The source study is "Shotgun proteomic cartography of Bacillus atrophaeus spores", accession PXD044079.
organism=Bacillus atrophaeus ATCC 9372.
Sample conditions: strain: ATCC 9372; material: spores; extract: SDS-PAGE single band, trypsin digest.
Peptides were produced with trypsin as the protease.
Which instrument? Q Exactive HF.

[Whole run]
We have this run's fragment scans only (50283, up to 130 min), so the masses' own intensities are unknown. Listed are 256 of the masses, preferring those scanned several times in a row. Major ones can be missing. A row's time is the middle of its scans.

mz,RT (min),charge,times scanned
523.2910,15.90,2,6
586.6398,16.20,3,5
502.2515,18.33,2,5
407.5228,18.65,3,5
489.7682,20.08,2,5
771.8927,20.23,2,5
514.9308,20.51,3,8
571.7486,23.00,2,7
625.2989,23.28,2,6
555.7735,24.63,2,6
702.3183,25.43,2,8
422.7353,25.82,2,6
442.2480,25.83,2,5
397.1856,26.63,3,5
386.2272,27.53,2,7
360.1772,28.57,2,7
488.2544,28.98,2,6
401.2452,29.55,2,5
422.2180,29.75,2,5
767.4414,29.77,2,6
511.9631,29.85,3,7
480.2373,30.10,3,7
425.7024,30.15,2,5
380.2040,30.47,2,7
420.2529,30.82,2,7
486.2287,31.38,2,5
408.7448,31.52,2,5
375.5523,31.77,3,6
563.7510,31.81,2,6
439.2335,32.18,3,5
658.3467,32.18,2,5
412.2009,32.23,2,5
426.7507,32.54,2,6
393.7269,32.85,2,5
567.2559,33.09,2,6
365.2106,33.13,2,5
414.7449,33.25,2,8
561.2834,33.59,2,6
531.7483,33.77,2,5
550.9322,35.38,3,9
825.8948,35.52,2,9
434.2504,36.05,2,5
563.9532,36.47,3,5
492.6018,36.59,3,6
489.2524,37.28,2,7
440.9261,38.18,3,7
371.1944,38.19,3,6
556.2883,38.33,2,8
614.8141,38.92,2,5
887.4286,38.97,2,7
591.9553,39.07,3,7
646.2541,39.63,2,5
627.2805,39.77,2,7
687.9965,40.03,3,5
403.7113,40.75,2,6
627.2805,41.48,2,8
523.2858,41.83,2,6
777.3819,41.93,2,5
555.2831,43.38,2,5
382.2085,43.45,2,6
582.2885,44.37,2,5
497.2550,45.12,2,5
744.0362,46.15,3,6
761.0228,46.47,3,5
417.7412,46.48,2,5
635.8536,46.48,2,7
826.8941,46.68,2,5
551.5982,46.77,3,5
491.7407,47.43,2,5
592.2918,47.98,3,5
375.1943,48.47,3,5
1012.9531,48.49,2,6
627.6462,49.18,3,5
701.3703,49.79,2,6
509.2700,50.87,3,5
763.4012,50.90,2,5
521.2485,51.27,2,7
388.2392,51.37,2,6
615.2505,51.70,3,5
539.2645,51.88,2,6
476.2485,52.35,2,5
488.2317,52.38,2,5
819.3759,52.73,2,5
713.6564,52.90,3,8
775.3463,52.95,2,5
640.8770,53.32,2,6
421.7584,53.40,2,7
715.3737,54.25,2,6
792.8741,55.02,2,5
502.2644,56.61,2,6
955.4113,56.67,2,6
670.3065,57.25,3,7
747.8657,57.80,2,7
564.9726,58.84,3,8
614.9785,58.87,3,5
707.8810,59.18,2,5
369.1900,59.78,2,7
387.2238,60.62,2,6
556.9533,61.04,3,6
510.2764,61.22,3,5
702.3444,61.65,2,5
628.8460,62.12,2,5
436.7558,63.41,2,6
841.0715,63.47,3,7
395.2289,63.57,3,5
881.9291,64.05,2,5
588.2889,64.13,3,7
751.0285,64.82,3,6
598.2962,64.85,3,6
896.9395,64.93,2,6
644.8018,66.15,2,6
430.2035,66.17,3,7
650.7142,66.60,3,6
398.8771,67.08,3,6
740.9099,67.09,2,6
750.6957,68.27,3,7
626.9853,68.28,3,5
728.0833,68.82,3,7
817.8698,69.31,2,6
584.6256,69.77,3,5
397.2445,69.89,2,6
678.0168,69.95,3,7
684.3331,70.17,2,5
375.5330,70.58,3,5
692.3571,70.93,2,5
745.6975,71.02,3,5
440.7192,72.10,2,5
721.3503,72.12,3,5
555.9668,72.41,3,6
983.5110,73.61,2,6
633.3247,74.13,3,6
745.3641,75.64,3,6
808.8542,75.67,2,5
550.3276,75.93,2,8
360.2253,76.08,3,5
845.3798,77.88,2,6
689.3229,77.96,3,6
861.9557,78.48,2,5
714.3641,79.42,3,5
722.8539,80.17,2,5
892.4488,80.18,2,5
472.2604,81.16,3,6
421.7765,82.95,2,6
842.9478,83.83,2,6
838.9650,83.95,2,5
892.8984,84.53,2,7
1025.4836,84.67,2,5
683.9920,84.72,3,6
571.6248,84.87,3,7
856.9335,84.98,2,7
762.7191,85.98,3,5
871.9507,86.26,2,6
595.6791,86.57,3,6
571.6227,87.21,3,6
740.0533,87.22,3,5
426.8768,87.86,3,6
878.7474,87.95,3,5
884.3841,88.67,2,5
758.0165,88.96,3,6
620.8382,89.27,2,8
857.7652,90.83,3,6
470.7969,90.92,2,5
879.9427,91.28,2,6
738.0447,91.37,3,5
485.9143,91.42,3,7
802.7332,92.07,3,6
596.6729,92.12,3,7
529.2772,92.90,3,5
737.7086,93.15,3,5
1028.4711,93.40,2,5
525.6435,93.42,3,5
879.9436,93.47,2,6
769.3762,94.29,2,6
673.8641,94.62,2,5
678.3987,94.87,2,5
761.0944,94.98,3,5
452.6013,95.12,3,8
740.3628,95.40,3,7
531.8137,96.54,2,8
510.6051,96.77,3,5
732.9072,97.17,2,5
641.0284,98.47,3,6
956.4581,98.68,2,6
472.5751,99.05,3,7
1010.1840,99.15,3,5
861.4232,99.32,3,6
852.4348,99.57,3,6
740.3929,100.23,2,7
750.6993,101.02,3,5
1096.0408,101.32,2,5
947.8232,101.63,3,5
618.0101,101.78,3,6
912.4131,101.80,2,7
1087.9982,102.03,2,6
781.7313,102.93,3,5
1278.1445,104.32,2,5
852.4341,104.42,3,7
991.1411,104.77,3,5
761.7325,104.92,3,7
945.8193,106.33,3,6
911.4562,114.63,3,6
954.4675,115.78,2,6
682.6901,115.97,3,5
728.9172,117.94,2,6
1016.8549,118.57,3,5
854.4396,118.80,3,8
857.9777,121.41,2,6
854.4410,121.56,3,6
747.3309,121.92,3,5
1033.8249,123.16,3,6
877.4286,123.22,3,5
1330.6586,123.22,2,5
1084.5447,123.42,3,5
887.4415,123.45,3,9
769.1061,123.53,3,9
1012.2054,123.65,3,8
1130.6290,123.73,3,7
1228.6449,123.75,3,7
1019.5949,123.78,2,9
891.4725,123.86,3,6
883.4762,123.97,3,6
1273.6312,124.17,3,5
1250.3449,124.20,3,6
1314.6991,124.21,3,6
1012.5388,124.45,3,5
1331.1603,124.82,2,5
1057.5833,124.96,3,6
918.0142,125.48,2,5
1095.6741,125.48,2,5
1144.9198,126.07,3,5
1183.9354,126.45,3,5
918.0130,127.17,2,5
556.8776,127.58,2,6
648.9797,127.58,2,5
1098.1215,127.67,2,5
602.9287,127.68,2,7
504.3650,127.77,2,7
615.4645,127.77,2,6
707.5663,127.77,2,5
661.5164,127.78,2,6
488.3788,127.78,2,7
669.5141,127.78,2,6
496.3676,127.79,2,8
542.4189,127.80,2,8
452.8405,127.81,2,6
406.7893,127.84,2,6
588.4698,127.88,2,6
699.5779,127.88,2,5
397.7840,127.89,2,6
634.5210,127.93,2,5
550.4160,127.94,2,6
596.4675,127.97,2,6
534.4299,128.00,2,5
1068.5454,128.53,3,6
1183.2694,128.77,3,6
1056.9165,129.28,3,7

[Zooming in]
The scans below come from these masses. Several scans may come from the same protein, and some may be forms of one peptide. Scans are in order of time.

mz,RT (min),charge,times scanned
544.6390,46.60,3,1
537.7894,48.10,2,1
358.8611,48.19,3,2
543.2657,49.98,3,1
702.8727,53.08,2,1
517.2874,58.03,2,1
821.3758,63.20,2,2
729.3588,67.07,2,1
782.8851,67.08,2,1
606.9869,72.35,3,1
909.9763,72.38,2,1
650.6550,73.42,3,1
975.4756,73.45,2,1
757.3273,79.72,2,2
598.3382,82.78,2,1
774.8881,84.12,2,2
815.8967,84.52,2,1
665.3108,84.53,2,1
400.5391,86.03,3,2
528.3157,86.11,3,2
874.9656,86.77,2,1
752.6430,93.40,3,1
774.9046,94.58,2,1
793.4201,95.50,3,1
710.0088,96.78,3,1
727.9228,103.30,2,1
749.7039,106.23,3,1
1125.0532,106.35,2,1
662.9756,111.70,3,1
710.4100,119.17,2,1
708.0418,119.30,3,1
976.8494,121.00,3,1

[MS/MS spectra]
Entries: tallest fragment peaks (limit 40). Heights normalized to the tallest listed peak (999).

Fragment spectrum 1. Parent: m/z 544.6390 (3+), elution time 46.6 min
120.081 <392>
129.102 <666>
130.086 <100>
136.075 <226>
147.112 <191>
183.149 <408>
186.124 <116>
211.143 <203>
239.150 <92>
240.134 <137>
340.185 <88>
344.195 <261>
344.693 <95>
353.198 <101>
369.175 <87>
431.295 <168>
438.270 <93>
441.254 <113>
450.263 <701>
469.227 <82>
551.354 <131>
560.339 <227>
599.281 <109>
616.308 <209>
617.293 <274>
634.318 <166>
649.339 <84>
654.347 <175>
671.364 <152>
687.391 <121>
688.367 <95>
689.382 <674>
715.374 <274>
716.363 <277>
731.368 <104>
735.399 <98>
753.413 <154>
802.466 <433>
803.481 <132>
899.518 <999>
Assignments:
b2-H2O++ 120.081
y1-H2O+ 129.102
y1-NH3+ 130.086
y1+ 147.112
int. PL-CO 183.149
int. GK 186.124
int. PL 211.143
b2-H2O+ 239.150
b2-NH3+ 240.134
int. PLE 340.185
int. FVP 344.195
b3-NH3+ 369.175
y4+ 431.295
y8-H2O++ 441.254
y8++ 450.263
int. PLEE 469.227
y5+ 560.339
b5-H2O+ 616.308
b5-NH3+ 617.293
b5+ 634.318
int. PLEEGK 654.347
y6-H2O+ 671.364
y6+ 689.382
b6-H2O+ 715.374
b6-NH3+ 716.363
y7+ 802.466
y8+ 899.518
Putative peptide: QKETFVPLEEGKVK
Posterior probability: 0.99
Protein: Cysteine--tRNA ligase (cysS, A0ABM5M3E5)

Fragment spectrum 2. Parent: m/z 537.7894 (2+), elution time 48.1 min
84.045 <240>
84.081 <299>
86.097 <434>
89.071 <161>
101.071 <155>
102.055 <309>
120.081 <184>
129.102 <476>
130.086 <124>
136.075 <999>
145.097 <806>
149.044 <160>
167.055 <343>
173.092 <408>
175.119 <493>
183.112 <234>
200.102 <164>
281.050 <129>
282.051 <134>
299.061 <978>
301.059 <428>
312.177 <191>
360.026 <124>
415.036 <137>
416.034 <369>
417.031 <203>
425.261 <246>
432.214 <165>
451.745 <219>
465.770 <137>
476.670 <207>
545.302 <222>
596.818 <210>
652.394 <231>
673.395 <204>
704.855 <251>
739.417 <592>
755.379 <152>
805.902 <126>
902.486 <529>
Assignments:
Imm-L/I 86.097
Imm-Y 136.075
a2+ 145.097
b2+ 173.092
y1+ 175.119
y2+ 312.177
y3+ 425.261
y7++ 451.745
y5+ 652.394
y6+ 739.417
y7+ 902.486
Putative peptide: TAYSNLLHR
Posterior probability: 0.99
Protein: Cysteine--tRNA ligase (cysS, A0ABM5M3E5)

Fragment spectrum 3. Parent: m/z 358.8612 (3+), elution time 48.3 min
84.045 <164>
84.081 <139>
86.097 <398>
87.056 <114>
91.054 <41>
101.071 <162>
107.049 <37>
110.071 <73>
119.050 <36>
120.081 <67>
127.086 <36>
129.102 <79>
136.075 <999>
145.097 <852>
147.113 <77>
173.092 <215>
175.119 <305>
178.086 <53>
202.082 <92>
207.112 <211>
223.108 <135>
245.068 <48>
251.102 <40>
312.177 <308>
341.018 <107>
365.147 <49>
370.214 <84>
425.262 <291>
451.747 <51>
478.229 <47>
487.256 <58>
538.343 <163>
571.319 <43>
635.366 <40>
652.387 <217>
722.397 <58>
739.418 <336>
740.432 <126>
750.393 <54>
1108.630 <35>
Same neutral mass as scan 2, at another charge and at about the same time. The peaks in common include that scan's b2+, y1+, y2+, y3+, y5+, y6+ and y7++.
Assignments:
Imm-L/I 86.097
Imm-N 87.056
Imm-H 110.071
Imm-Y 136.075
a2+ 145.097
b2+ 173.092
y1+ 175.119
int. SN 202.082
int. YS-CO 223.108
int. YS 251.102
y2+ 312.177
int. YSN 365.147
y6++ 370.214
y3+ 425.262
y7++ 451.747
int. YSNL 478.229
y8++ 487.256
y4+ 538.343
y5-NH3+ 635.366
y5+ 652.387
y6-NH3+ 722.397
y6+ 739.418
Putative peptide: TAYSNLLHR
Posterior probability: 0.99
Protein: Cysteine--tRNA ligase (cysS, A0ABM5M3E5)

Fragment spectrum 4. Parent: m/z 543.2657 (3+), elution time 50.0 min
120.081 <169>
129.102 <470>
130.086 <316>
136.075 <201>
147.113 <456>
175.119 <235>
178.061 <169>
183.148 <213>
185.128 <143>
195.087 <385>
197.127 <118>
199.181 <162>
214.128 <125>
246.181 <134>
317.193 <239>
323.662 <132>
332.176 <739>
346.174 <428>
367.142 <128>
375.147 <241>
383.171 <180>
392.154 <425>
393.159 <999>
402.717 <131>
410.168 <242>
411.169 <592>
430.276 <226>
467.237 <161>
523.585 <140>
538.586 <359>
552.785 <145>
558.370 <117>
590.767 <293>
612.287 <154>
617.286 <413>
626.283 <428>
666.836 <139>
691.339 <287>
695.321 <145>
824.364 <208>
Assignments:
y1-H2O+ 129.102
y1-NH3+ 130.086
y1+ 147.113
b2+ 214.128
y2+ 246.181
b6++ 346.174
b7++ 402.717
b8++ 467.237
b10++ 590.767
b11-H2O++ 617.286
b11++ 626.283
b6+ 691.339
y6+ 695.321
y7+ 824.364
Putative peptide: GRPGWHIEC[Carbamidomethyl]SAMVK
Posterior probability: 0.99
Protein: Cysteine--tRNA ligase (cysS, A0ABM5M3E5)

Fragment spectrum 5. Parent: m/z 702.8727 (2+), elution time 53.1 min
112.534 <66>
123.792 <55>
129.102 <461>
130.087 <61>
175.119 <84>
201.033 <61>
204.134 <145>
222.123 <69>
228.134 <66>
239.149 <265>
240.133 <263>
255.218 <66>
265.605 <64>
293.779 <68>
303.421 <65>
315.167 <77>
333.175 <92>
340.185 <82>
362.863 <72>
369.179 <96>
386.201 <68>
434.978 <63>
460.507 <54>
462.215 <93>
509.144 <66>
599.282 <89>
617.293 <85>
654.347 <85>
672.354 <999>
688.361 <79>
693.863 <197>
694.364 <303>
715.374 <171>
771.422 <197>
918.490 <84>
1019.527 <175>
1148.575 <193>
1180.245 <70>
Compared with scan 1, the neutral mass is about 227.16 Da lighter. Shifted by that mass: that scan's y4+ to 204.134 (y2+ here), y5+ to 333.175 (y3+ here), y6+ to 462.215 (y4+ here), y8+ to 672.354 (y6+ here).
Assignments:
y1-H2O+ 129.102
y1-NH3+ 130.087
y2+ 204.134
b2-H2O+ 239.149
b2-NH3+ 240.133
y3-H2O+ 315.167
y3+ 333.175
int. PLE 340.185
b3-NH3+ 369.179
b3+ 386.201
y4+ 462.215
b5-NH3+ 617.293
y6-H2O+ 654.347
y6+ 672.354
precursor-H2O++ 693.863
precursor-NH3++ 694.364
b6-H2O+ 715.374
y7+ 771.422
y8+ 918.490
y9+ 1019.527
y10+ 1148.575
Putative peptide: QKETFVPLEEGK
Posterior probability: 0.99
Protein: Cysteine--tRNA ligase (cysS, A0ABM5M3E5)

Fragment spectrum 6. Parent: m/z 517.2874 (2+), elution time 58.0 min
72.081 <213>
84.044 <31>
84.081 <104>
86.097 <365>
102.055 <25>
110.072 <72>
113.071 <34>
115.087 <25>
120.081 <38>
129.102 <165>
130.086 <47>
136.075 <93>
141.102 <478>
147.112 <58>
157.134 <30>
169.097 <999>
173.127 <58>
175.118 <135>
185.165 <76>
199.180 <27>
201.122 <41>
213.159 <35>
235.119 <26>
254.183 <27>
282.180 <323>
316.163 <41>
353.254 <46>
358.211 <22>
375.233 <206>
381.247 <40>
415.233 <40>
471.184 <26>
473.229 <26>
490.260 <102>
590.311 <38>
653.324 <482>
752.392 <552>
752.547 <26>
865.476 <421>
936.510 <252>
Assignments:
Imm-V 72.081
Imm-L/I 86.097
Imm-Y 136.075
a2+ 141.102
b2+ 169.097
int. TV-CO 173.127
y1+ 175.118
int. IV-CO 185.165
int. TV 201.122
int. IV 213.159
a3+ 254.183
b3+ 282.180
a4+ 353.254
y3-NH3+ 358.211
y3+ 375.233
b4+ 381.247
y4-NH3+ 473.229
y4+ 490.260
y5+ 653.324
y6+ 752.392
y7+ 865.476
y8+ 936.510
Putative peptide: PAIVYDTVR
Posterior probability: 0.99
Protein: Cysteine--tRNA ligase (cysS, A0ABM5M3E5)

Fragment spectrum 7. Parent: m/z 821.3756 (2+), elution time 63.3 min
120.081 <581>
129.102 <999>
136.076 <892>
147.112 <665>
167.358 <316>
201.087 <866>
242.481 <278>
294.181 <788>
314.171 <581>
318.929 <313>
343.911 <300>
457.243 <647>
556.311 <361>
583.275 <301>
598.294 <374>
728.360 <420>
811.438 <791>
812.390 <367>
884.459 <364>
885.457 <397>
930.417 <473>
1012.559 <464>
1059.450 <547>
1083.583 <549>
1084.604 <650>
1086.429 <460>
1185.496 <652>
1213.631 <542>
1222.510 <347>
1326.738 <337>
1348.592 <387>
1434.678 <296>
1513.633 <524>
Assignments:
Imm-F 120.081
y1-H2O+ 129.102
Imm-Y 136.076
y1+ 147.112
y2+ 294.181
y3+ 457.243
y4+ 556.311
y6+ 728.360
y8+ 930.417
y9+ 1059.450
b10+ 1086.429
b11+ 1185.496
y10+ 1222.510
b12+ 1348.592
y13+ 1513.633
Putative peptide: KGYAYESDGDVYFK
Posterior probability: 0.99
Protein: Cysteine--tRNA ligase (cysS, A0ABM5M3E5)

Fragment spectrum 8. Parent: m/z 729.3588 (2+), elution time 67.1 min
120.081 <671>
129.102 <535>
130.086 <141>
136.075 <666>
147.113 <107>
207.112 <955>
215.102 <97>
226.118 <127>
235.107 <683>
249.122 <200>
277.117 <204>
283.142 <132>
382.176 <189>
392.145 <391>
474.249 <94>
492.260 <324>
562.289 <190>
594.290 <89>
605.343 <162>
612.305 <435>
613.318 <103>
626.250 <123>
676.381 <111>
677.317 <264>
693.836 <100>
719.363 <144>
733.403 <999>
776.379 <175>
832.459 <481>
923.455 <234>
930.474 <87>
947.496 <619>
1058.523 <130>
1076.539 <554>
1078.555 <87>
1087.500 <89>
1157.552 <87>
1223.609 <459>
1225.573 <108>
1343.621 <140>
Assignments:
Imm-F 120.081
y1-H2O+ 129.102
y1-NH3+ 130.086
Imm-Y 136.075
y1+ 147.113
a2+ 207.112
int. DV 215.102
b2+ 235.107
int. FE-CO 249.122
int. FE 277.117
b3+ 382.176
int. FED 392.145
y9++ 474.249
y4+ 492.260
y5+ 605.343
y11++ 612.305
b5+ 626.250
y6+ 676.381
y12++ 693.836
y7+ 733.403
y8+ 832.459
y9-NH3+ 930.474
y9+ 947.496
y10-H2O+ 1058.523
y10+ 1076.539
y11+ 1223.609
Putative peptide: AYFEDVGALGC[Carbamidomethyl]KK
Posterior probability: 0.99
Protein: Cysteine--tRNA ligase (cysS, A0ABM5M3E5)
Another precursor seems to contribute: GNKVDVVKGEAYFVDSNSVR (3+, m/z 728.37): y5+ 562.289, y6+ 677.317, y8+ 923.455, y10+ 1157.552, y12+ 1343.621

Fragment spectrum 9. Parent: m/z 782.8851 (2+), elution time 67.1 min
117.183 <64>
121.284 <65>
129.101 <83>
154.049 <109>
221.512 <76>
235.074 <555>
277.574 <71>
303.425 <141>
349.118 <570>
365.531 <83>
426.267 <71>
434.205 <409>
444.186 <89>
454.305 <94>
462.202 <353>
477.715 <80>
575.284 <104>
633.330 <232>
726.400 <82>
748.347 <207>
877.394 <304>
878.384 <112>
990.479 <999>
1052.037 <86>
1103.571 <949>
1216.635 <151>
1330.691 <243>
Assignments:
b2+ 235.074
b3+ 349.118
a4+ 434.205
b4-H2O+ 444.186
b4+ 462.202
b5+ 575.284
y6+ 633.330
y7+ 748.347
y8+ 877.394
y9+ 990.479
y10+ 1103.571
y11+ 1216.635
y12+ 1330.691
Putative peptide: SM[Oxidation]NIILEDTAQGTR
Posterior probability: 0.99
Protein: Cysteine--tRNA ligase (cysS, A0ABM5M3E5)

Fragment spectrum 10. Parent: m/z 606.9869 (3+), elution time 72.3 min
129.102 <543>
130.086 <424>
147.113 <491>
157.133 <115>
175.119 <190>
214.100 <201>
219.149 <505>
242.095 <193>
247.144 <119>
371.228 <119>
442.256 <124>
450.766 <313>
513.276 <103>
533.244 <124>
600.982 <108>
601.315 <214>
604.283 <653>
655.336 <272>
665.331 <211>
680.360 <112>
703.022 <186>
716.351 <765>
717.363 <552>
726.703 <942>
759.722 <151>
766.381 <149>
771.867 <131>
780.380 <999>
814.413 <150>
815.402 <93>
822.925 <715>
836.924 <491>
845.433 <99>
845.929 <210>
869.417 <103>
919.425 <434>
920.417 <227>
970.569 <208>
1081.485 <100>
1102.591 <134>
Assignments:
y1-H2O+ 129.102
y1-NH3+ 130.086
y1+ 147.113
y3-NH3+ 371.228
y7-NH3++ 442.256
y7++ 450.766
int. DQIR 513.276
b4+ 533.244
precursor-H2O+++ 600.982
precursor-NH3+++ 601.315
b5+ 604.283
b12++ 716.351
b6+ 717.363
b13-NH3++ 771.867
b13++ 780.380
b14++ 836.924
b8+ 919.425
y9+ 1102.591
Putative peptide: NRDFALSDQIRDQLK
Posterior probability: 0.99
Protein: Cysteine--tRNA ligase (cysS, A0ABM5M3E5)

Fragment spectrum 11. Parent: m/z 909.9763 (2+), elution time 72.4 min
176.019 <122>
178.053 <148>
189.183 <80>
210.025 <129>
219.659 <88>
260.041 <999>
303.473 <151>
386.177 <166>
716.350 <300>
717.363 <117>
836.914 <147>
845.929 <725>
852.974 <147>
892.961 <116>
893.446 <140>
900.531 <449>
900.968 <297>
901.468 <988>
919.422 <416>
The same neutral mass as scan 10, at another charge and at about the same time. Shared peaks include scan 10's b6+, b8+, b12++ and b14++.
Assignments:
b3+ 386.177
b12++ 716.350
b6+ 717.363
b14++ 836.914
y7+ 900.531
precursor-H2O++ 900.968
precursor-NH3++ 901.468
b8+ 919.422
Putative peptide: NRDFALSDQIRDQLK
Posterior probability: 0.90
Protein: Cysteine--tRNA ligase (cysS, A0ABM5M3E5)

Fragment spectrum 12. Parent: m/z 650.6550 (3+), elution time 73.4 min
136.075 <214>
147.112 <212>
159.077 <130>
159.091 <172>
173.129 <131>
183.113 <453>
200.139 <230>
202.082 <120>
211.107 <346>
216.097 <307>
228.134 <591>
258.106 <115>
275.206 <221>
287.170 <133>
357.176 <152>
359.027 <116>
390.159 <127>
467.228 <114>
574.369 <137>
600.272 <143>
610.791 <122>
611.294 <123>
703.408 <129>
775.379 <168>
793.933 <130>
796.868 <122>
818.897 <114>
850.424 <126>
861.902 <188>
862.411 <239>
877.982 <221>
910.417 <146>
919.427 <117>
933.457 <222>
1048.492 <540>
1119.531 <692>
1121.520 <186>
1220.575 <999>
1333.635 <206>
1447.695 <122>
Assignments:
y1+ 147.112
Imm-W 159.091
a2+ 200.139
int. NS 202.082
b2-NH3+ 211.107
int. TN 216.097
b2+ 228.134
y2+ 275.206
a3+ 287.170
int. NSST 390.159
y7++ 467.228
y4+ 574.369
y10++ 610.791
y10++ 13C 611.294
y5+ 703.408
y15++ 861.902
y16-NH3++ 910.417
y7+ 933.457
y8+ 1048.492
y9+ 1119.531
y10+ 1220.575
y12+ 1447.695
Putative peptide: LNSSTNLTADDDEWLKK
Posterior probability: 0.99
Protein: Cysteine--tRNA ligase (cysS, A0ABM5M3E5)

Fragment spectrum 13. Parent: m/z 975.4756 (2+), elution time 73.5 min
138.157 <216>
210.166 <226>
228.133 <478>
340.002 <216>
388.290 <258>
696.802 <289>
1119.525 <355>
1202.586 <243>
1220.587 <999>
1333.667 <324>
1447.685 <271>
Same neutral mass as scan 12, at another charge and at about the same time. The peaks in common include scan 12's b2+, y9+, y10+ and y12+.
Assignments:
b2+ 228.133
y3+ 388.290
y9+ 1119.525
y10-H2O+ 1202.586
y10+ 1220.587
y11+ 1333.667
y12+ 1447.685
Putative peptide: LNSSTNLTADDDEWLKK
Posterior probability: 0.90
Protein: Cysteine--tRNA ligase (cysS, A0ABM5M3E5)

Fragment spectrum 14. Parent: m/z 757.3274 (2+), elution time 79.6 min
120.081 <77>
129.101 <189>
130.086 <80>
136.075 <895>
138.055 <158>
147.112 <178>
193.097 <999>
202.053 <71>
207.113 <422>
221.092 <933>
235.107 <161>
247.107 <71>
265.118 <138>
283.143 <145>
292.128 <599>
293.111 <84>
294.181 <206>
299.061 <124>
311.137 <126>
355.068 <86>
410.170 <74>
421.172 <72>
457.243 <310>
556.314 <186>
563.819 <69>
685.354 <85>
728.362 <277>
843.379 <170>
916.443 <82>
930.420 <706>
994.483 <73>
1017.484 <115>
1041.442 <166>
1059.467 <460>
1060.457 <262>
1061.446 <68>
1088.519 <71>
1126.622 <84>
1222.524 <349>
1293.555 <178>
Against scan 7, this peptide measures about 128.10 Da lighter. Shared peaks include that scan's y1+, y2+, y3+, y4+, y6+, y8+, y9+ and y10+.
Assignments:
Imm-F 120.081
y1-H2O+ 129.101
y1-NH3+ 130.086
Imm-Y 136.075
y1+ 147.112
a2+ 193.097
int. YA-CO 207.113
b2+ 221.092
int. YA 235.107
int. YE-CO 265.118
int. YF-CO 283.143
b3+ 292.128
int. YE 293.111
y2+ 294.181
int. YF 311.137
y3+ 457.243
y4+ 556.314
y6+ 728.362
y7+ 843.379
y8+ 930.420
y9-H2O+ 1041.442
y9+ 1059.467
y10+ 1222.524
y11+ 1293.555
Putative peptide: GYAYESDGDVYFK
Posterior probability: 0.99
Protein: Cysteine--tRNA ligase (cysS, A0ABM5M3E5)

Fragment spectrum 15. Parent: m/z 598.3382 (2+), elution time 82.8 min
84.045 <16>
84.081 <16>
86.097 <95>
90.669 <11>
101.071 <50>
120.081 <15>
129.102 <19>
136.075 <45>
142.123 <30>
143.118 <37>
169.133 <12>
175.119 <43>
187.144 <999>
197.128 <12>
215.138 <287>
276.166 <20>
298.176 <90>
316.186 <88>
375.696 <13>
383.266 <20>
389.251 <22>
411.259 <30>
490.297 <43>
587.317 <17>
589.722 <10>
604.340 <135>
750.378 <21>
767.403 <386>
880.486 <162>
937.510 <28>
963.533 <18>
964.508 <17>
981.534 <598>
Assignments:
Imm-L/I 86.097
Imm-Y 136.075
y1+ 175.119
a2+ 187.144
b2-H2O+ 197.128
b2+ 215.138
y2+ 276.166
b3-H2O+ 298.176
b3+ 316.186
y6-NH3++ 375.696
y3+ 389.251
b4-H2O+ 411.259
y4+ 490.297
y5-NH3+ 587.317
y5+ 604.340
y6-NH3+ 750.378
y6+ 767.403
y7+ 880.486
y8-H2O+ 963.533
y8-NH3+ 964.508
y8+ 981.534
Putative peptide: TITLYNTLTR
Posterior probability: 0.99
Protein: Cysteine--tRNA ligase (cysS, A0ABM5M3E5)

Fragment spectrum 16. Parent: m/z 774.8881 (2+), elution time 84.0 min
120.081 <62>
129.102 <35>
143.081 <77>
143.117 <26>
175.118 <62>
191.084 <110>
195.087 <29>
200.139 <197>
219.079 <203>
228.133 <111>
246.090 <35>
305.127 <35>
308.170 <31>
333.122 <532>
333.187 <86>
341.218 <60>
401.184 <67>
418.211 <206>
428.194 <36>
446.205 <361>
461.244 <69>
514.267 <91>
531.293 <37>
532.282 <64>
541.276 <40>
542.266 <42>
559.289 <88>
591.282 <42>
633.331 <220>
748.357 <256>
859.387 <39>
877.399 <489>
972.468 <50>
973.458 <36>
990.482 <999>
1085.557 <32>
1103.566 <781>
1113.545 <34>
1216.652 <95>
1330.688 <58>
Against scan 9, this peptide measures about 15.99 Da lighter. Shared peaks include scan 9's y6+, y7+, y8+, y9+, y10+, y11+ and y12+. Moved by the same mass: scan 9's b2+ to 219.079, b3+ to 333.122, b4+ to 446.205, b5+ to 559.289.
Assignments:
y1+ 175.118
a2+ 191.084
int. NI-CO 200.139
b2+ 219.079
int. NI 228.133
int. MN 246.090
a3+ 305.127
b3+ 333.122
y3+ 333.187
int. NII 341.218
a4+ 418.211
b4-H2O+ 428.194
b4+ 446.205
y4+ 461.244
y5-H2O+ 514.267
a5+ 531.293
y5+ 532.282
b5-H2O+ 541.276
b5-NH3+ 542.266
b5+ 559.289
y6+ 633.331
y7+ 748.357
y8-H2O+ 859.387
y8+ 877.399
y9-H2O+ 972.468
y9-NH3+ 973.458
y9+ 990.482
y10-H2O+ 1085.557
y10+ 1103.566
y11+ 1216.652
y12+ 1330.688
Putative peptide: SMNIILEDTAQGTR
Posterior probability: 0.99
Protein: Cysteine--tRNA ligase (cysS, A0ABM5M3E5)

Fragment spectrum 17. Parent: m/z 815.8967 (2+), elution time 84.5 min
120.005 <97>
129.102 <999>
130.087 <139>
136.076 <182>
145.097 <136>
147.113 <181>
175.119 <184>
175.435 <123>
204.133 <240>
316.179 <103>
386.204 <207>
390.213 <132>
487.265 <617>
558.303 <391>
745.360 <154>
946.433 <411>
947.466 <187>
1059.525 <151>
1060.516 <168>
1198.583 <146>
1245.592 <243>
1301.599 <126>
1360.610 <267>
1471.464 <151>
Assignments:
y1-H2O+ 129.102
y1-NH3+ 130.087
y1+ 147.113
y2+ 204.133
b4+ 386.204
y3+ 390.213
y4+ 487.265
y5+ 558.303
y8+ 946.433
y9+ 1059.525
y11+ 1245.592
y12+ 1360.610
Putative peptide: AAKDGEISWDAPWGK
Posterior probability: 0.99
Protein: Cysteine--tRNA ligase (cysS, A0ABM5M3E5)

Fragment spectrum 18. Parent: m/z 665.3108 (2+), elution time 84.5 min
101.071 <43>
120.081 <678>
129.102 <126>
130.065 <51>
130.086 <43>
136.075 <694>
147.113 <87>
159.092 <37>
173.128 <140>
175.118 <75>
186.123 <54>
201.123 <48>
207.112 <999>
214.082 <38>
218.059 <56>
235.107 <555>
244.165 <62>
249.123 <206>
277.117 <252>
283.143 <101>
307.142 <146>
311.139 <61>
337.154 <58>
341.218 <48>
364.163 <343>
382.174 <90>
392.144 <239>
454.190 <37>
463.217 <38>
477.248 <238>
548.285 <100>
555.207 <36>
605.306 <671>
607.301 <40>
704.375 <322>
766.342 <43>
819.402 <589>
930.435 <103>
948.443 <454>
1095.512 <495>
Compared with scan 8, this peptide measures about 128.10 Da lighter. Recurring here: that scan's b2+, b3+ and y1+. Moved by the same mass: scan 8's y4+ to 364.163 (y3+ here), y5+ to 477.248 (y4+ here), y6+ to 548.285 (y5+ here), y7+ to 605.306 (y6+ here), y8+ to 704.375 (y7+ here).
Assignments:
Imm-F 120.081
y1-H2O+ 129.102
y1-NH3+ 130.086
Imm-Y 136.075
y1+ 147.113
a2+ 207.112
int. GC[Carbamidomethyl] 218.059
b2+ 235.107
int. FE-CO 249.123
int. FE 277.117
int. YF-CO 283.143
y2+ 307.142
int. YF 311.139
int. VGAL 341.218
y3+ 364.163
b3+ 382.174
int. FED 392.144
y4+ 477.248
y5+ 548.285
int. YFED 555.207
y6+ 605.306
y7+ 704.375
y8+ 819.402
y9-H2O+ 930.435
y9+ 948.443
y10+ 1095.512
Putative peptide: AYFEDVGALGC[Carbamidomethyl]K
Posterior probability: 0.99
Protein: Cysteine--tRNA ligase (cysS, A0ABM5M3E5)

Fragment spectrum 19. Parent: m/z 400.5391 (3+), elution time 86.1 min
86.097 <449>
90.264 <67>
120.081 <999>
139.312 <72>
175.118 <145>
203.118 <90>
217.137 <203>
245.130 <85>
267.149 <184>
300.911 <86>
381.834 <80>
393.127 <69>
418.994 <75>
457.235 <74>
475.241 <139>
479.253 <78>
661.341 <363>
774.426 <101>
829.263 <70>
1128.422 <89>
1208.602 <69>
Assignments:
Imm-L/I 86.097
Imm-F 120.081
y1+ 175.118
int. ML-CO 217.137
int. ML 245.130
a2+ 267.149
y3+ 475.241
y5+ 661.341
y6+ 774.426
Putative peptide: FFMLSVHYR
Posterior probability: 0.99
Protein: Cysteine--tRNA ligase (cysS, A0ABM5M3E5)

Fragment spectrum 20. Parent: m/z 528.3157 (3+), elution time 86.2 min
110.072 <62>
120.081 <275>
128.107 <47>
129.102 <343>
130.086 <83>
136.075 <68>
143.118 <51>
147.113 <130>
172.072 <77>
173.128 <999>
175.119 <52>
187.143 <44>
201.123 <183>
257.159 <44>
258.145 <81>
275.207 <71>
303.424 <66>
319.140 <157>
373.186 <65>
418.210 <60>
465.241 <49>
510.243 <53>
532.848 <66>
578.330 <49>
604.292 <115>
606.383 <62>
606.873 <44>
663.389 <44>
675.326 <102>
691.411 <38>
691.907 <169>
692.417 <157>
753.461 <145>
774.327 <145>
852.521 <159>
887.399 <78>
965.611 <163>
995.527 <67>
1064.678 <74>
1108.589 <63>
Assignments:
Imm-H 110.072
Imm-F 120.081
y1-H2O+ 129.102
y1-NH3+ 130.086
y1+ 147.113
int. GN 172.072
a2+ 173.128
b2+ 201.123
b3+ 258.145
y2+ 275.207
int. GNF 319.140
int. GNFV 418.210
int. LVHD 465.241
y9++ 532.848
y10++ 606.383
y11++ 663.389
y12++ 691.907
y6+ 753.461
y7+ 852.521
y8+ 965.611
y9+ 1064.678
Putative peptide: SLGNFVLVHDIIKK
Posterior probability: 0.99
Protein: Cysteine--tRNA ligase (cysS, A0ABM5M3E5)

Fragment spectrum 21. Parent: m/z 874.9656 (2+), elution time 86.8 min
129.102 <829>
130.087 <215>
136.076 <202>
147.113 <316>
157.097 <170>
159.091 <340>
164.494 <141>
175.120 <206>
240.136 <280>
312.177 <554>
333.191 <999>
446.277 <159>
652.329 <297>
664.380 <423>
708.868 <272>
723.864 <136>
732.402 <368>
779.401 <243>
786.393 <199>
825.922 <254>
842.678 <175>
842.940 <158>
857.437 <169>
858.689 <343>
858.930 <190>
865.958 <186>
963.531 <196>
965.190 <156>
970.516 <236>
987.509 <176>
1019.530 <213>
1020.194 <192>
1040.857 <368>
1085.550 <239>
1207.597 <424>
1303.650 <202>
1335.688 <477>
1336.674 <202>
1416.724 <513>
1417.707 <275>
Assignments:
a2+ 129.102
y1-NH3+ 130.087
y1+ 147.113
b2+ 157.097
Imm-W 159.091
y2+ 333.191
y3+ 446.277
b12++ 652.329
y5+ 664.380
b13++ 708.868
y12++ 732.402
y6+ 779.401
b7+ 786.393
b8+ 857.437
precursor-H2O++ 865.958
y8+ 963.531
b9+ 970.516
b10+ 1085.550
y10+ 1207.597
b12+ 1303.650
y11+ 1335.688
b13+ 1416.724
Putative peptide: VGEKKEDALDFALWK
Posterior probability: 0.99
Protein: Cysteine--tRNA ligase (cysS, A0ABM5M3E5)

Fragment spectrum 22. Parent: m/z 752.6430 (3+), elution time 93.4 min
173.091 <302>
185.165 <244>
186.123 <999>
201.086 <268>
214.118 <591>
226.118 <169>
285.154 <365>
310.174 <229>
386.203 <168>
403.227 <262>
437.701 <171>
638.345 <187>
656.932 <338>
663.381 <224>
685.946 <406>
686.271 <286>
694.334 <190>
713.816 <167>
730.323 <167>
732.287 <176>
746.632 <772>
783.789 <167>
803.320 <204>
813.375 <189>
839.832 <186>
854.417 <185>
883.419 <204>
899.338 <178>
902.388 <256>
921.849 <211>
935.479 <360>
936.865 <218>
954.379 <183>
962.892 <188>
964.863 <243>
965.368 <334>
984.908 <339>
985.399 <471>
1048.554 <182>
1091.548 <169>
Assignments: none
Putative peptide: unidentified

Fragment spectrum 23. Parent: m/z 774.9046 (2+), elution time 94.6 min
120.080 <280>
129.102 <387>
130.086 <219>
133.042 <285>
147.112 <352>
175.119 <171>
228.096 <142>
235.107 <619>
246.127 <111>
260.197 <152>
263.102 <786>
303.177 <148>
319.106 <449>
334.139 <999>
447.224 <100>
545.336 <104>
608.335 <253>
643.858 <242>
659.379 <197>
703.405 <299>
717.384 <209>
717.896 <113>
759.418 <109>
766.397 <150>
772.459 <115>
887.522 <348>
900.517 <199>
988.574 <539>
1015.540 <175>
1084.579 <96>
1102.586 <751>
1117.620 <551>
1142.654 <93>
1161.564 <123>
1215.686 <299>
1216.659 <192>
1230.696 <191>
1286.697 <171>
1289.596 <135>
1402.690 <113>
Compared with scan 10, the neutral mass is about 270.14 Da lighter. Shared peaks include scan 10's y1+ and y9+. Moved by the same mass: that scan's b4+ to 263.102 (b2+ here), b5+ to 334.139 (b3+ here), b6+ to 447.224 (b4+ here).
Assignments:
Imm-F 120.080
y1-H2O+ 129.102
y1-NH3+ 130.086
y1+ 147.112
a2+ 235.107
y2+ 260.197
b2+ 263.102
b3+ 334.139
b4+ 447.224
y10++ 608.335
y11++ 643.858
y5+ 659.379
y12++ 717.384
precursor-NH3++ 766.397
y6+ 772.459
y7+ 900.517
y8+ 1015.540
y9-H2O+ 1084.579
y9+ 1102.586
b10+ 1161.564
y10+ 1215.686
y11+ 1286.697
b11+ 1289.596
b12+ 1402.690
Putative peptide: DFALSDQIRDQLK
Posterior probability: 0.99
Protein: Cysteine--tRNA ligase (cysS, A0ABM5M3E5)

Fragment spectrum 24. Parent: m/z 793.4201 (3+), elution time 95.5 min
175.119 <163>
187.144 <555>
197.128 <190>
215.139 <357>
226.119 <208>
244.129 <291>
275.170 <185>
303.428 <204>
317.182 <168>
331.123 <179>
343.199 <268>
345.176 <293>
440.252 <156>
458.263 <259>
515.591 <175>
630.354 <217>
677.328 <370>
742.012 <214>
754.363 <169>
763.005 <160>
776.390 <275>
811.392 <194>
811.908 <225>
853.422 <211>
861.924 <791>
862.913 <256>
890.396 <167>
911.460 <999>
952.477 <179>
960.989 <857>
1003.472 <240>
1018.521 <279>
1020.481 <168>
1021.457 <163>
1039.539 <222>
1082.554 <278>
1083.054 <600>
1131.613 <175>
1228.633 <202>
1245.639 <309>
Assignments:
a2+ 187.144
b2-H2O+ 197.128
b2+ 215.139
int. SGV-H2O 226.119
int. SGV 244.129
y2+ 275.170
int. TND 331.123
int. SGVV 343.199
int. TSGV 345.176
b5-H2O+ 440.252
b5+ 458.263
y5+ 677.328
y6+ 776.390
y13++ 811.392
y14-NH3++ 853.422
y14++ 861.924
y15++ 911.460
y16-NH3++ 952.477
y16++ 960.989
y8+ 1018.521
y19++ 1082.554
y19++ 13C 1083.054
y9+ 1131.613
y10-NH3+ 1228.633
y10+ 1245.639
Putative peptide: LTSGVVVTNDFNLNKVC[Carbamidomethyl]ELQK
Posterior probability: 0.99
Protein: PilT domain-containing protein (BATR1942_19055, A0ABM5M3J4)

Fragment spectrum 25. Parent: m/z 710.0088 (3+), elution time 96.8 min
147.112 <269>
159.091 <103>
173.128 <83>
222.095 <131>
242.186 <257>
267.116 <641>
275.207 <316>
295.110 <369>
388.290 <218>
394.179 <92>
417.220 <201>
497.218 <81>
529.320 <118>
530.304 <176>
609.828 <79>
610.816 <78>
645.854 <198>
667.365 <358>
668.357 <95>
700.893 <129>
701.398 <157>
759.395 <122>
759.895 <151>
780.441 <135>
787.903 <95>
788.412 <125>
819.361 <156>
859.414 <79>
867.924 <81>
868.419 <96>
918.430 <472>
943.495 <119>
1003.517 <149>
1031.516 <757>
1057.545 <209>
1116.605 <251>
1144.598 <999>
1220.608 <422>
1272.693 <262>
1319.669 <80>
Assignments:
a2+ 267.116
b2+ 295.110
b3+ 394.179
y4+ 417.220
y5+ 530.304
y10++ 610.816
y6+ 667.365
y13++ 759.395
y13++ 13C 759.895
y7+ 780.441
y14++ 787.903
y15-NH3++ 859.414
y15++ 867.924
y15++ 13C 868.419
y8+ 943.495
y9+ 1057.545
y10+ 1220.608
y11+ 1319.669
Putative peptide: MYVC[Carbamidomethyl]GPTVYNYIHIGNAR
Posterior probability: 0.99
Protein: Cysteine--tRNA ligase (cysS, A0ABM5M3E5)

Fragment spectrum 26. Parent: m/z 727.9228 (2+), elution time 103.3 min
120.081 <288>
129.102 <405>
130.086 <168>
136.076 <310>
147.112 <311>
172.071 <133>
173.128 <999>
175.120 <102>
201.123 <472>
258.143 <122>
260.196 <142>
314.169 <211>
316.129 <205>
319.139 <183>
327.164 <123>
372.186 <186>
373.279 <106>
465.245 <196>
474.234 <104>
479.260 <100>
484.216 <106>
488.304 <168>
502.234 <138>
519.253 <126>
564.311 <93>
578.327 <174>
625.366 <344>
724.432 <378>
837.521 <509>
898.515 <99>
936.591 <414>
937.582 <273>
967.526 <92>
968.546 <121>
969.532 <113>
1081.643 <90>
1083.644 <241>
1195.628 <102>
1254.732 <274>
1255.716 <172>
Relative to scan 20, the neutral mass is about 128.09 Da lighter. Shared peaks include scan 20's b2+, b3+ and y1+. Shifted by that mass: that scan's y6+ to 625.366 (y5+ here), y7+ to 724.432 (y6+ here), y8+ to 837.521 (y7+ here), y9+ to 936.591 (y8+ here).
Assignments:
Imm-F 120.081
y1-H2O+ 129.102
y1-NH3+ 130.086
y1+ 147.112
int. GN 172.071
a2+ 173.128
b2+ 201.123
b3+ 258.143
y2+ 260.196
int. GNF 319.139
b4+ 372.186
y3+ 373.279
int. LVHD 465.245
int. HDII 479.260
y4+ 488.304
b5-NH3+ 502.234
b5+ 519.253
y5+ 625.366
y6+ 724.432
y7+ 837.521
y8+ 936.591
b9+ 967.526
y9+ 1083.644
b11+ 1195.628
y11+ 1254.732
Putative peptide: SLGNFVLVHDIIK
Posterior probability: 0.99
Protein: Cysteine--tRNA ligase (cysS, A0ABM5M3E5)

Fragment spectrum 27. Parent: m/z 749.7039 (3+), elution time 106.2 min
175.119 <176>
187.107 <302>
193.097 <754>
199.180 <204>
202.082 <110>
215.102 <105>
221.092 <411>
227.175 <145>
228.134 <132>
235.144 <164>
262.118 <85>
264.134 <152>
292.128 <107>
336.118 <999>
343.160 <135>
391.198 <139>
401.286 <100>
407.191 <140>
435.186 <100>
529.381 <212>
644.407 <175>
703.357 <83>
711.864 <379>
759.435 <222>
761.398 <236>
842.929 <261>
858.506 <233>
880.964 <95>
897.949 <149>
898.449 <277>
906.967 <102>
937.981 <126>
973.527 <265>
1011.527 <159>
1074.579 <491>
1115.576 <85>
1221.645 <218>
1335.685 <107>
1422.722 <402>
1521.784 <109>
Assignments:
y1+ 175.119
int. VS 187.107
a2+ 193.097
int. LI-CO 199.180
int. SN 202.082
int. DV 215.102
b2+ 221.092
int. LI 227.175
int. VQ 228.134
int. NF 262.118
int. QY-CO 264.134
int. QY 292.128
b3+ 336.118
int. DVQ 343.160
int. VQY 391.198
y3+ 401.286
a4+ 407.191
b4+ 435.186
y4+ 529.381
y5+ 644.407
y12-NH3++ 703.357
y12++ 711.864
y6+ 759.435
y13++ 761.398
y14++ 842.929
y7+ 858.506
y15-H2O++ 897.949
y15-NH3++ 898.449
y8+ 973.527
y9+ 1074.579
y10+ 1221.645
y11+ 1335.685
y12+ 1422.722
y13+ 1521.784
Putative peptide: GYDVQYVSNFTDVDDKLIR
Posterior probability: 0.99
Protein: Cysteine--tRNA ligase (cysS, A0ABM5M3E5)

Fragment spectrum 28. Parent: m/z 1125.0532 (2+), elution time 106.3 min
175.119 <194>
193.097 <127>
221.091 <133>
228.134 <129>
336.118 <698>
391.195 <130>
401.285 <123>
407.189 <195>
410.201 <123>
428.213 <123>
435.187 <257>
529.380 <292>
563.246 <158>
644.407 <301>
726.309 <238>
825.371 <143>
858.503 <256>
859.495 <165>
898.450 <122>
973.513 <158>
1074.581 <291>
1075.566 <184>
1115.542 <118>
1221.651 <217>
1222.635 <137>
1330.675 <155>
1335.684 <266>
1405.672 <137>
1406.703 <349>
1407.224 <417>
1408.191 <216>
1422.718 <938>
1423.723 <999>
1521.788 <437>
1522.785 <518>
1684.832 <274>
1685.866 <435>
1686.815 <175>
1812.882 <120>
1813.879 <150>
Assignments:
y1+ 175.119
a2+ 193.097
b2+ 221.091
int. VQ 228.134
b3+ 336.118
int. VQY 391.195
y3+ 401.285
a4+ 407.189
b4+ 435.187
y4+ 529.380
b5+ 563.246
y5+ 644.407
b6+ 726.309
b7+ 825.371
y7+ 858.503
y15-NH3++ 898.450
y9+ 1074.581
precursor-NH3++ 1115.542
y10+ 1221.651
y11+ 1335.684
y12+ 1422.718
y12+ 13C 1423.723
y13+ 1521.788
y13+ 13C 1522.785
y14+ 1684.832
Putative peptide: GYDVQYVSNFTDVDDKLIR as its M+2 isotope
Posterior probability: 0.99
Protein: Cysteine--tRNA ligase (cysS, A0ABM5M3E5)

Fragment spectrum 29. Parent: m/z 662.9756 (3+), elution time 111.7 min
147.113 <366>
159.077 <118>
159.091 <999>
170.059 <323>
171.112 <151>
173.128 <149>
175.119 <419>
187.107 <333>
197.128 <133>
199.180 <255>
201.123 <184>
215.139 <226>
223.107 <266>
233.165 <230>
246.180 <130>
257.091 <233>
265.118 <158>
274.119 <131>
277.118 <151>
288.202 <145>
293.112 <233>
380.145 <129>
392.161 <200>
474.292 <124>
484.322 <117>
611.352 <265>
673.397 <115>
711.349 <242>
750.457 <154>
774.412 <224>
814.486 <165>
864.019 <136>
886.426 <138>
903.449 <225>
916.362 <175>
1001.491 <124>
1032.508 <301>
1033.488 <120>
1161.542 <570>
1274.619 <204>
Assignments:
y1+ 147.113
Imm-W 159.091
y2+ 246.180
int. YE-CO 265.118
b2+ 274.119
int. EF 277.118
int. YE 293.112
int. SYE 380.145
y4+ 474.292
y5+ 611.352
y11++ 711.349
y6+ 774.412
y7-NH3+ 886.426
y7+ 903.449
y8+ 1032.508
y9+ 1161.542
y10+ 1274.619
Putative peptide: WSYEFIEEEYHDIVK
Posterior probability: 0.99
Protein: histidine kinase (BATR1942_04760, A0ABM5LVL5)

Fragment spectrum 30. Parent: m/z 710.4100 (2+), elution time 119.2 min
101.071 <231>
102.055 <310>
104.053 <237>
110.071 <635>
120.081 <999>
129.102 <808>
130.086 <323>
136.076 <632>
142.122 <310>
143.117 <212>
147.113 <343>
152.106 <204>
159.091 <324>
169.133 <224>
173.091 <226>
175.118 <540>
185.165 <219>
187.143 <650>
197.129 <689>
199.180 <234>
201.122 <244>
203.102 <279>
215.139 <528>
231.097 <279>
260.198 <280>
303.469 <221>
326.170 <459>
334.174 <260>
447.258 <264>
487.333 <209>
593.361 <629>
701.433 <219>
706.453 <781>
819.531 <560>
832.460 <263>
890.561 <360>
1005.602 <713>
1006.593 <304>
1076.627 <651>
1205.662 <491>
Assignments:
Imm-E 102.055
y1-H2O+ 129.102
y1-NH3+ 130.086
Imm-Y 136.076
y1+ 147.113
a2+ 187.143
b2-H2O+ 197.129
int. TE-CO 203.102
b2+ 215.139
int. TE 231.097
y2+ 260.198
b3-H2O+ 326.170
int. IGY 334.174
int. IIGY 447.258
y5+ 593.361
y6+ 706.453
y7+ 819.531
y8+ 890.561
y9+ 1005.602
y10+ 1076.627
y11+ 1205.662
Putative peptide: LTEADAIIGYLLK
Posterior probability: 0.99
Protein: 2-dehydropantoate 2-reductase (BATR1942_05345, A0ABN3Z8A4)

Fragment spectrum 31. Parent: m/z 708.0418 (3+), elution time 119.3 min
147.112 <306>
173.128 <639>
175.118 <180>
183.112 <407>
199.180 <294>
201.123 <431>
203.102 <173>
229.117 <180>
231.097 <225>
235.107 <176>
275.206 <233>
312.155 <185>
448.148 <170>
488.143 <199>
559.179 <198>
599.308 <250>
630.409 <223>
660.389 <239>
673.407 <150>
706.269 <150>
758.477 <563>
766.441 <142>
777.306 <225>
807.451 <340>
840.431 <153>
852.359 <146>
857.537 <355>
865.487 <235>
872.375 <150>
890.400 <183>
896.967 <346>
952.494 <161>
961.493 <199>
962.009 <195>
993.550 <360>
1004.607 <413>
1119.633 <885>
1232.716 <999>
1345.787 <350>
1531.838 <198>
Assignments:
y1+ 147.112
a2+ 173.128
b2-H2O+ 183.112
b2+ 201.123
int. TE-CO 203.102
int. ID 229.117
int. TE 231.097
y2+ 275.206
b3-H2O+ 312.155
int. NM[Oxidation]DA 448.148
y5+ 630.409
y11++ 673.407
b6+ 706.269
y6+ 758.477
y13++ 766.441
b7+ 777.306
y7+ 857.537
b8-H2O+ 872.375
b8+ 890.400
y15++ 896.967
y16-H2O++ 952.494
y16++ 961.493
y8+ 1004.607
y9+ 1119.633
y10+ 1232.716
y11+ 1345.787
y13+ 1531.838
Putative peptide: VTENM[Oxidation]DAIIDFVQELIKK
Posterior probability: 0.99
Protein: Cysteine--tRNA ligase (cysS, A0ABM5M3E5)

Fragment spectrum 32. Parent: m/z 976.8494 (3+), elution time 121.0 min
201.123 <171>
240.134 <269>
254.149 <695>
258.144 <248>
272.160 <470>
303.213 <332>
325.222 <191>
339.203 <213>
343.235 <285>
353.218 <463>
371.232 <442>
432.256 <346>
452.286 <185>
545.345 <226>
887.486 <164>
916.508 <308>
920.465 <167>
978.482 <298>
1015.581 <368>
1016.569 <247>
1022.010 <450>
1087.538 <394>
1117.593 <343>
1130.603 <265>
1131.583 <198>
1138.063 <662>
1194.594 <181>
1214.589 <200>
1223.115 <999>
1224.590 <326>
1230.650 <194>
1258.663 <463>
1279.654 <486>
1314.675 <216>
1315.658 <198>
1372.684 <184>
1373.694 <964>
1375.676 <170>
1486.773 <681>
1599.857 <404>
Assignments:
int. EK-H2O 240.134
b3-H2O+ 254.149
int. EK 258.144
b3+ 272.160
y2+ 303.213
a4+ 343.235
b4-H2O+ 353.218
b4+ 371.232
y3+ 432.256
y4+ 545.345
y7+ 916.508
y15-NH3++ 920.465
y8+ 1015.581
y17++ 1022.010
y18++ 1087.538
y9+ 1130.603
y19++ 1138.063
y20++ 1194.594
y21-NH3++ 1214.589
y21++ 1223.115
y10+ 1258.663
y22++ 1279.654
y24++ 1372.684
y11+ 1373.694
y12+ 1486.773
y13+ 1599.857
Putative peptide: IASVLGLTMGEQELLDQDVEELIEKR
Posterior probability: 0.99
Protein: Cysteine--tRNA ligase (cysS, A0ABM5M3E5)

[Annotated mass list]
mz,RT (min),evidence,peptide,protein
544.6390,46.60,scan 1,QKETFVPLEEGKVK,cysS
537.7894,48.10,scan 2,TAYSNLLHR,cysS
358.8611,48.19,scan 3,TAYSNLLHR,cysS
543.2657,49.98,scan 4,GRPGWHIEC[Carbamidomethyl]SAMVK,cysS
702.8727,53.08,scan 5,QKETFVPLEEGK,cysS
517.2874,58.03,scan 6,PAIVYDTVR,cysS
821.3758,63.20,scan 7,KGYAYESDGDVYFK,cysS
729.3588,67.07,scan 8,AYFEDVGALGC[Carbamidomethyl]KK,cysS
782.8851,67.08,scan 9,SM[Oxidation]NIILEDTAQGTR,cysS
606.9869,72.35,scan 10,NRDFALSDQIRDQLK,cysS
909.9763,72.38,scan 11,NRDFALSDQIRDQLK,cysS
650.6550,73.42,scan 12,LNSSTNLTADDDEWLKK,cysS
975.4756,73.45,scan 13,LNSSTNLTADDDEWLKK,cysS
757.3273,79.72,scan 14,GYAYESDGDVYFK,cysS
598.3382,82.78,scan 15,TITLYNTLTR,cysS
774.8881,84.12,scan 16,SMNIILEDTAQGTR,cysS
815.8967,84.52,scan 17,AAKDGEISWDAPWGK,cysS
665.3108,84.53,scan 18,AYFEDVGALGC[Carbamidomethyl]K,cysS
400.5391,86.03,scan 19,FFMLSVHYR,cysS
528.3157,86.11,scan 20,SLGNFVLVHDIIKK,cysS
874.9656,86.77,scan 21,VGEKKEDALDFALWK,cysS
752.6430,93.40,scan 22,unknown,-
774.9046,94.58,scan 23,DFALSDQIRDQLK,cysS
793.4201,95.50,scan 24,LTSGVVVTNDFNLNKVC[Carbamidomethyl]ELQK,PilT domain-containing protein (A0ABM5M3J4)
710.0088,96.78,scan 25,MYVC[Carbamidomethyl]GPTVYNYIHIGNAR,cysS
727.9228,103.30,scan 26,SLGNFVLVHDIIK,cysS
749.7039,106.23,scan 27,GYDVQYVSNFTDVDDKLIR,cysS
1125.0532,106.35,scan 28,GYDVQYVSNFTDVDDKLIR as its M+2 isotope,cysS
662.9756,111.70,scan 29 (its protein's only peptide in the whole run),WSYEFIEEEYHDIVK,histidine kinase (A0ABM5LVL5) (rests on one peptide)
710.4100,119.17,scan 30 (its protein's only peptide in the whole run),LTEADAIIGYLLK,2-dehydropantoate 2-reductase (A0ABN3Z8A4) (rests on one peptide)
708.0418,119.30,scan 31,VTENM[Oxidation]DAIIDFVQELIKK,cysS
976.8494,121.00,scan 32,IASVLGLTMGEQELLDQDVEELIEKR,cysS

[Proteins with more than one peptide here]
- Scans 1, 2, 3, 4, 5, 6, 7, 8, 9, 10, 11, 12, 13, 14, 15, 16, 17, 18, 19, 20, 21, 23, 25, 26, 27, 28, 31 and 32: 23 peptides of Cysteine--tRNA ligase (cysS, A0ABM5M3E5). These scans cover residues 2-52, 59-77, 96-108, 115-145, 171-214, 270-283, 291-299, 321-346, 402-427 and 433-461 of its 466 residues.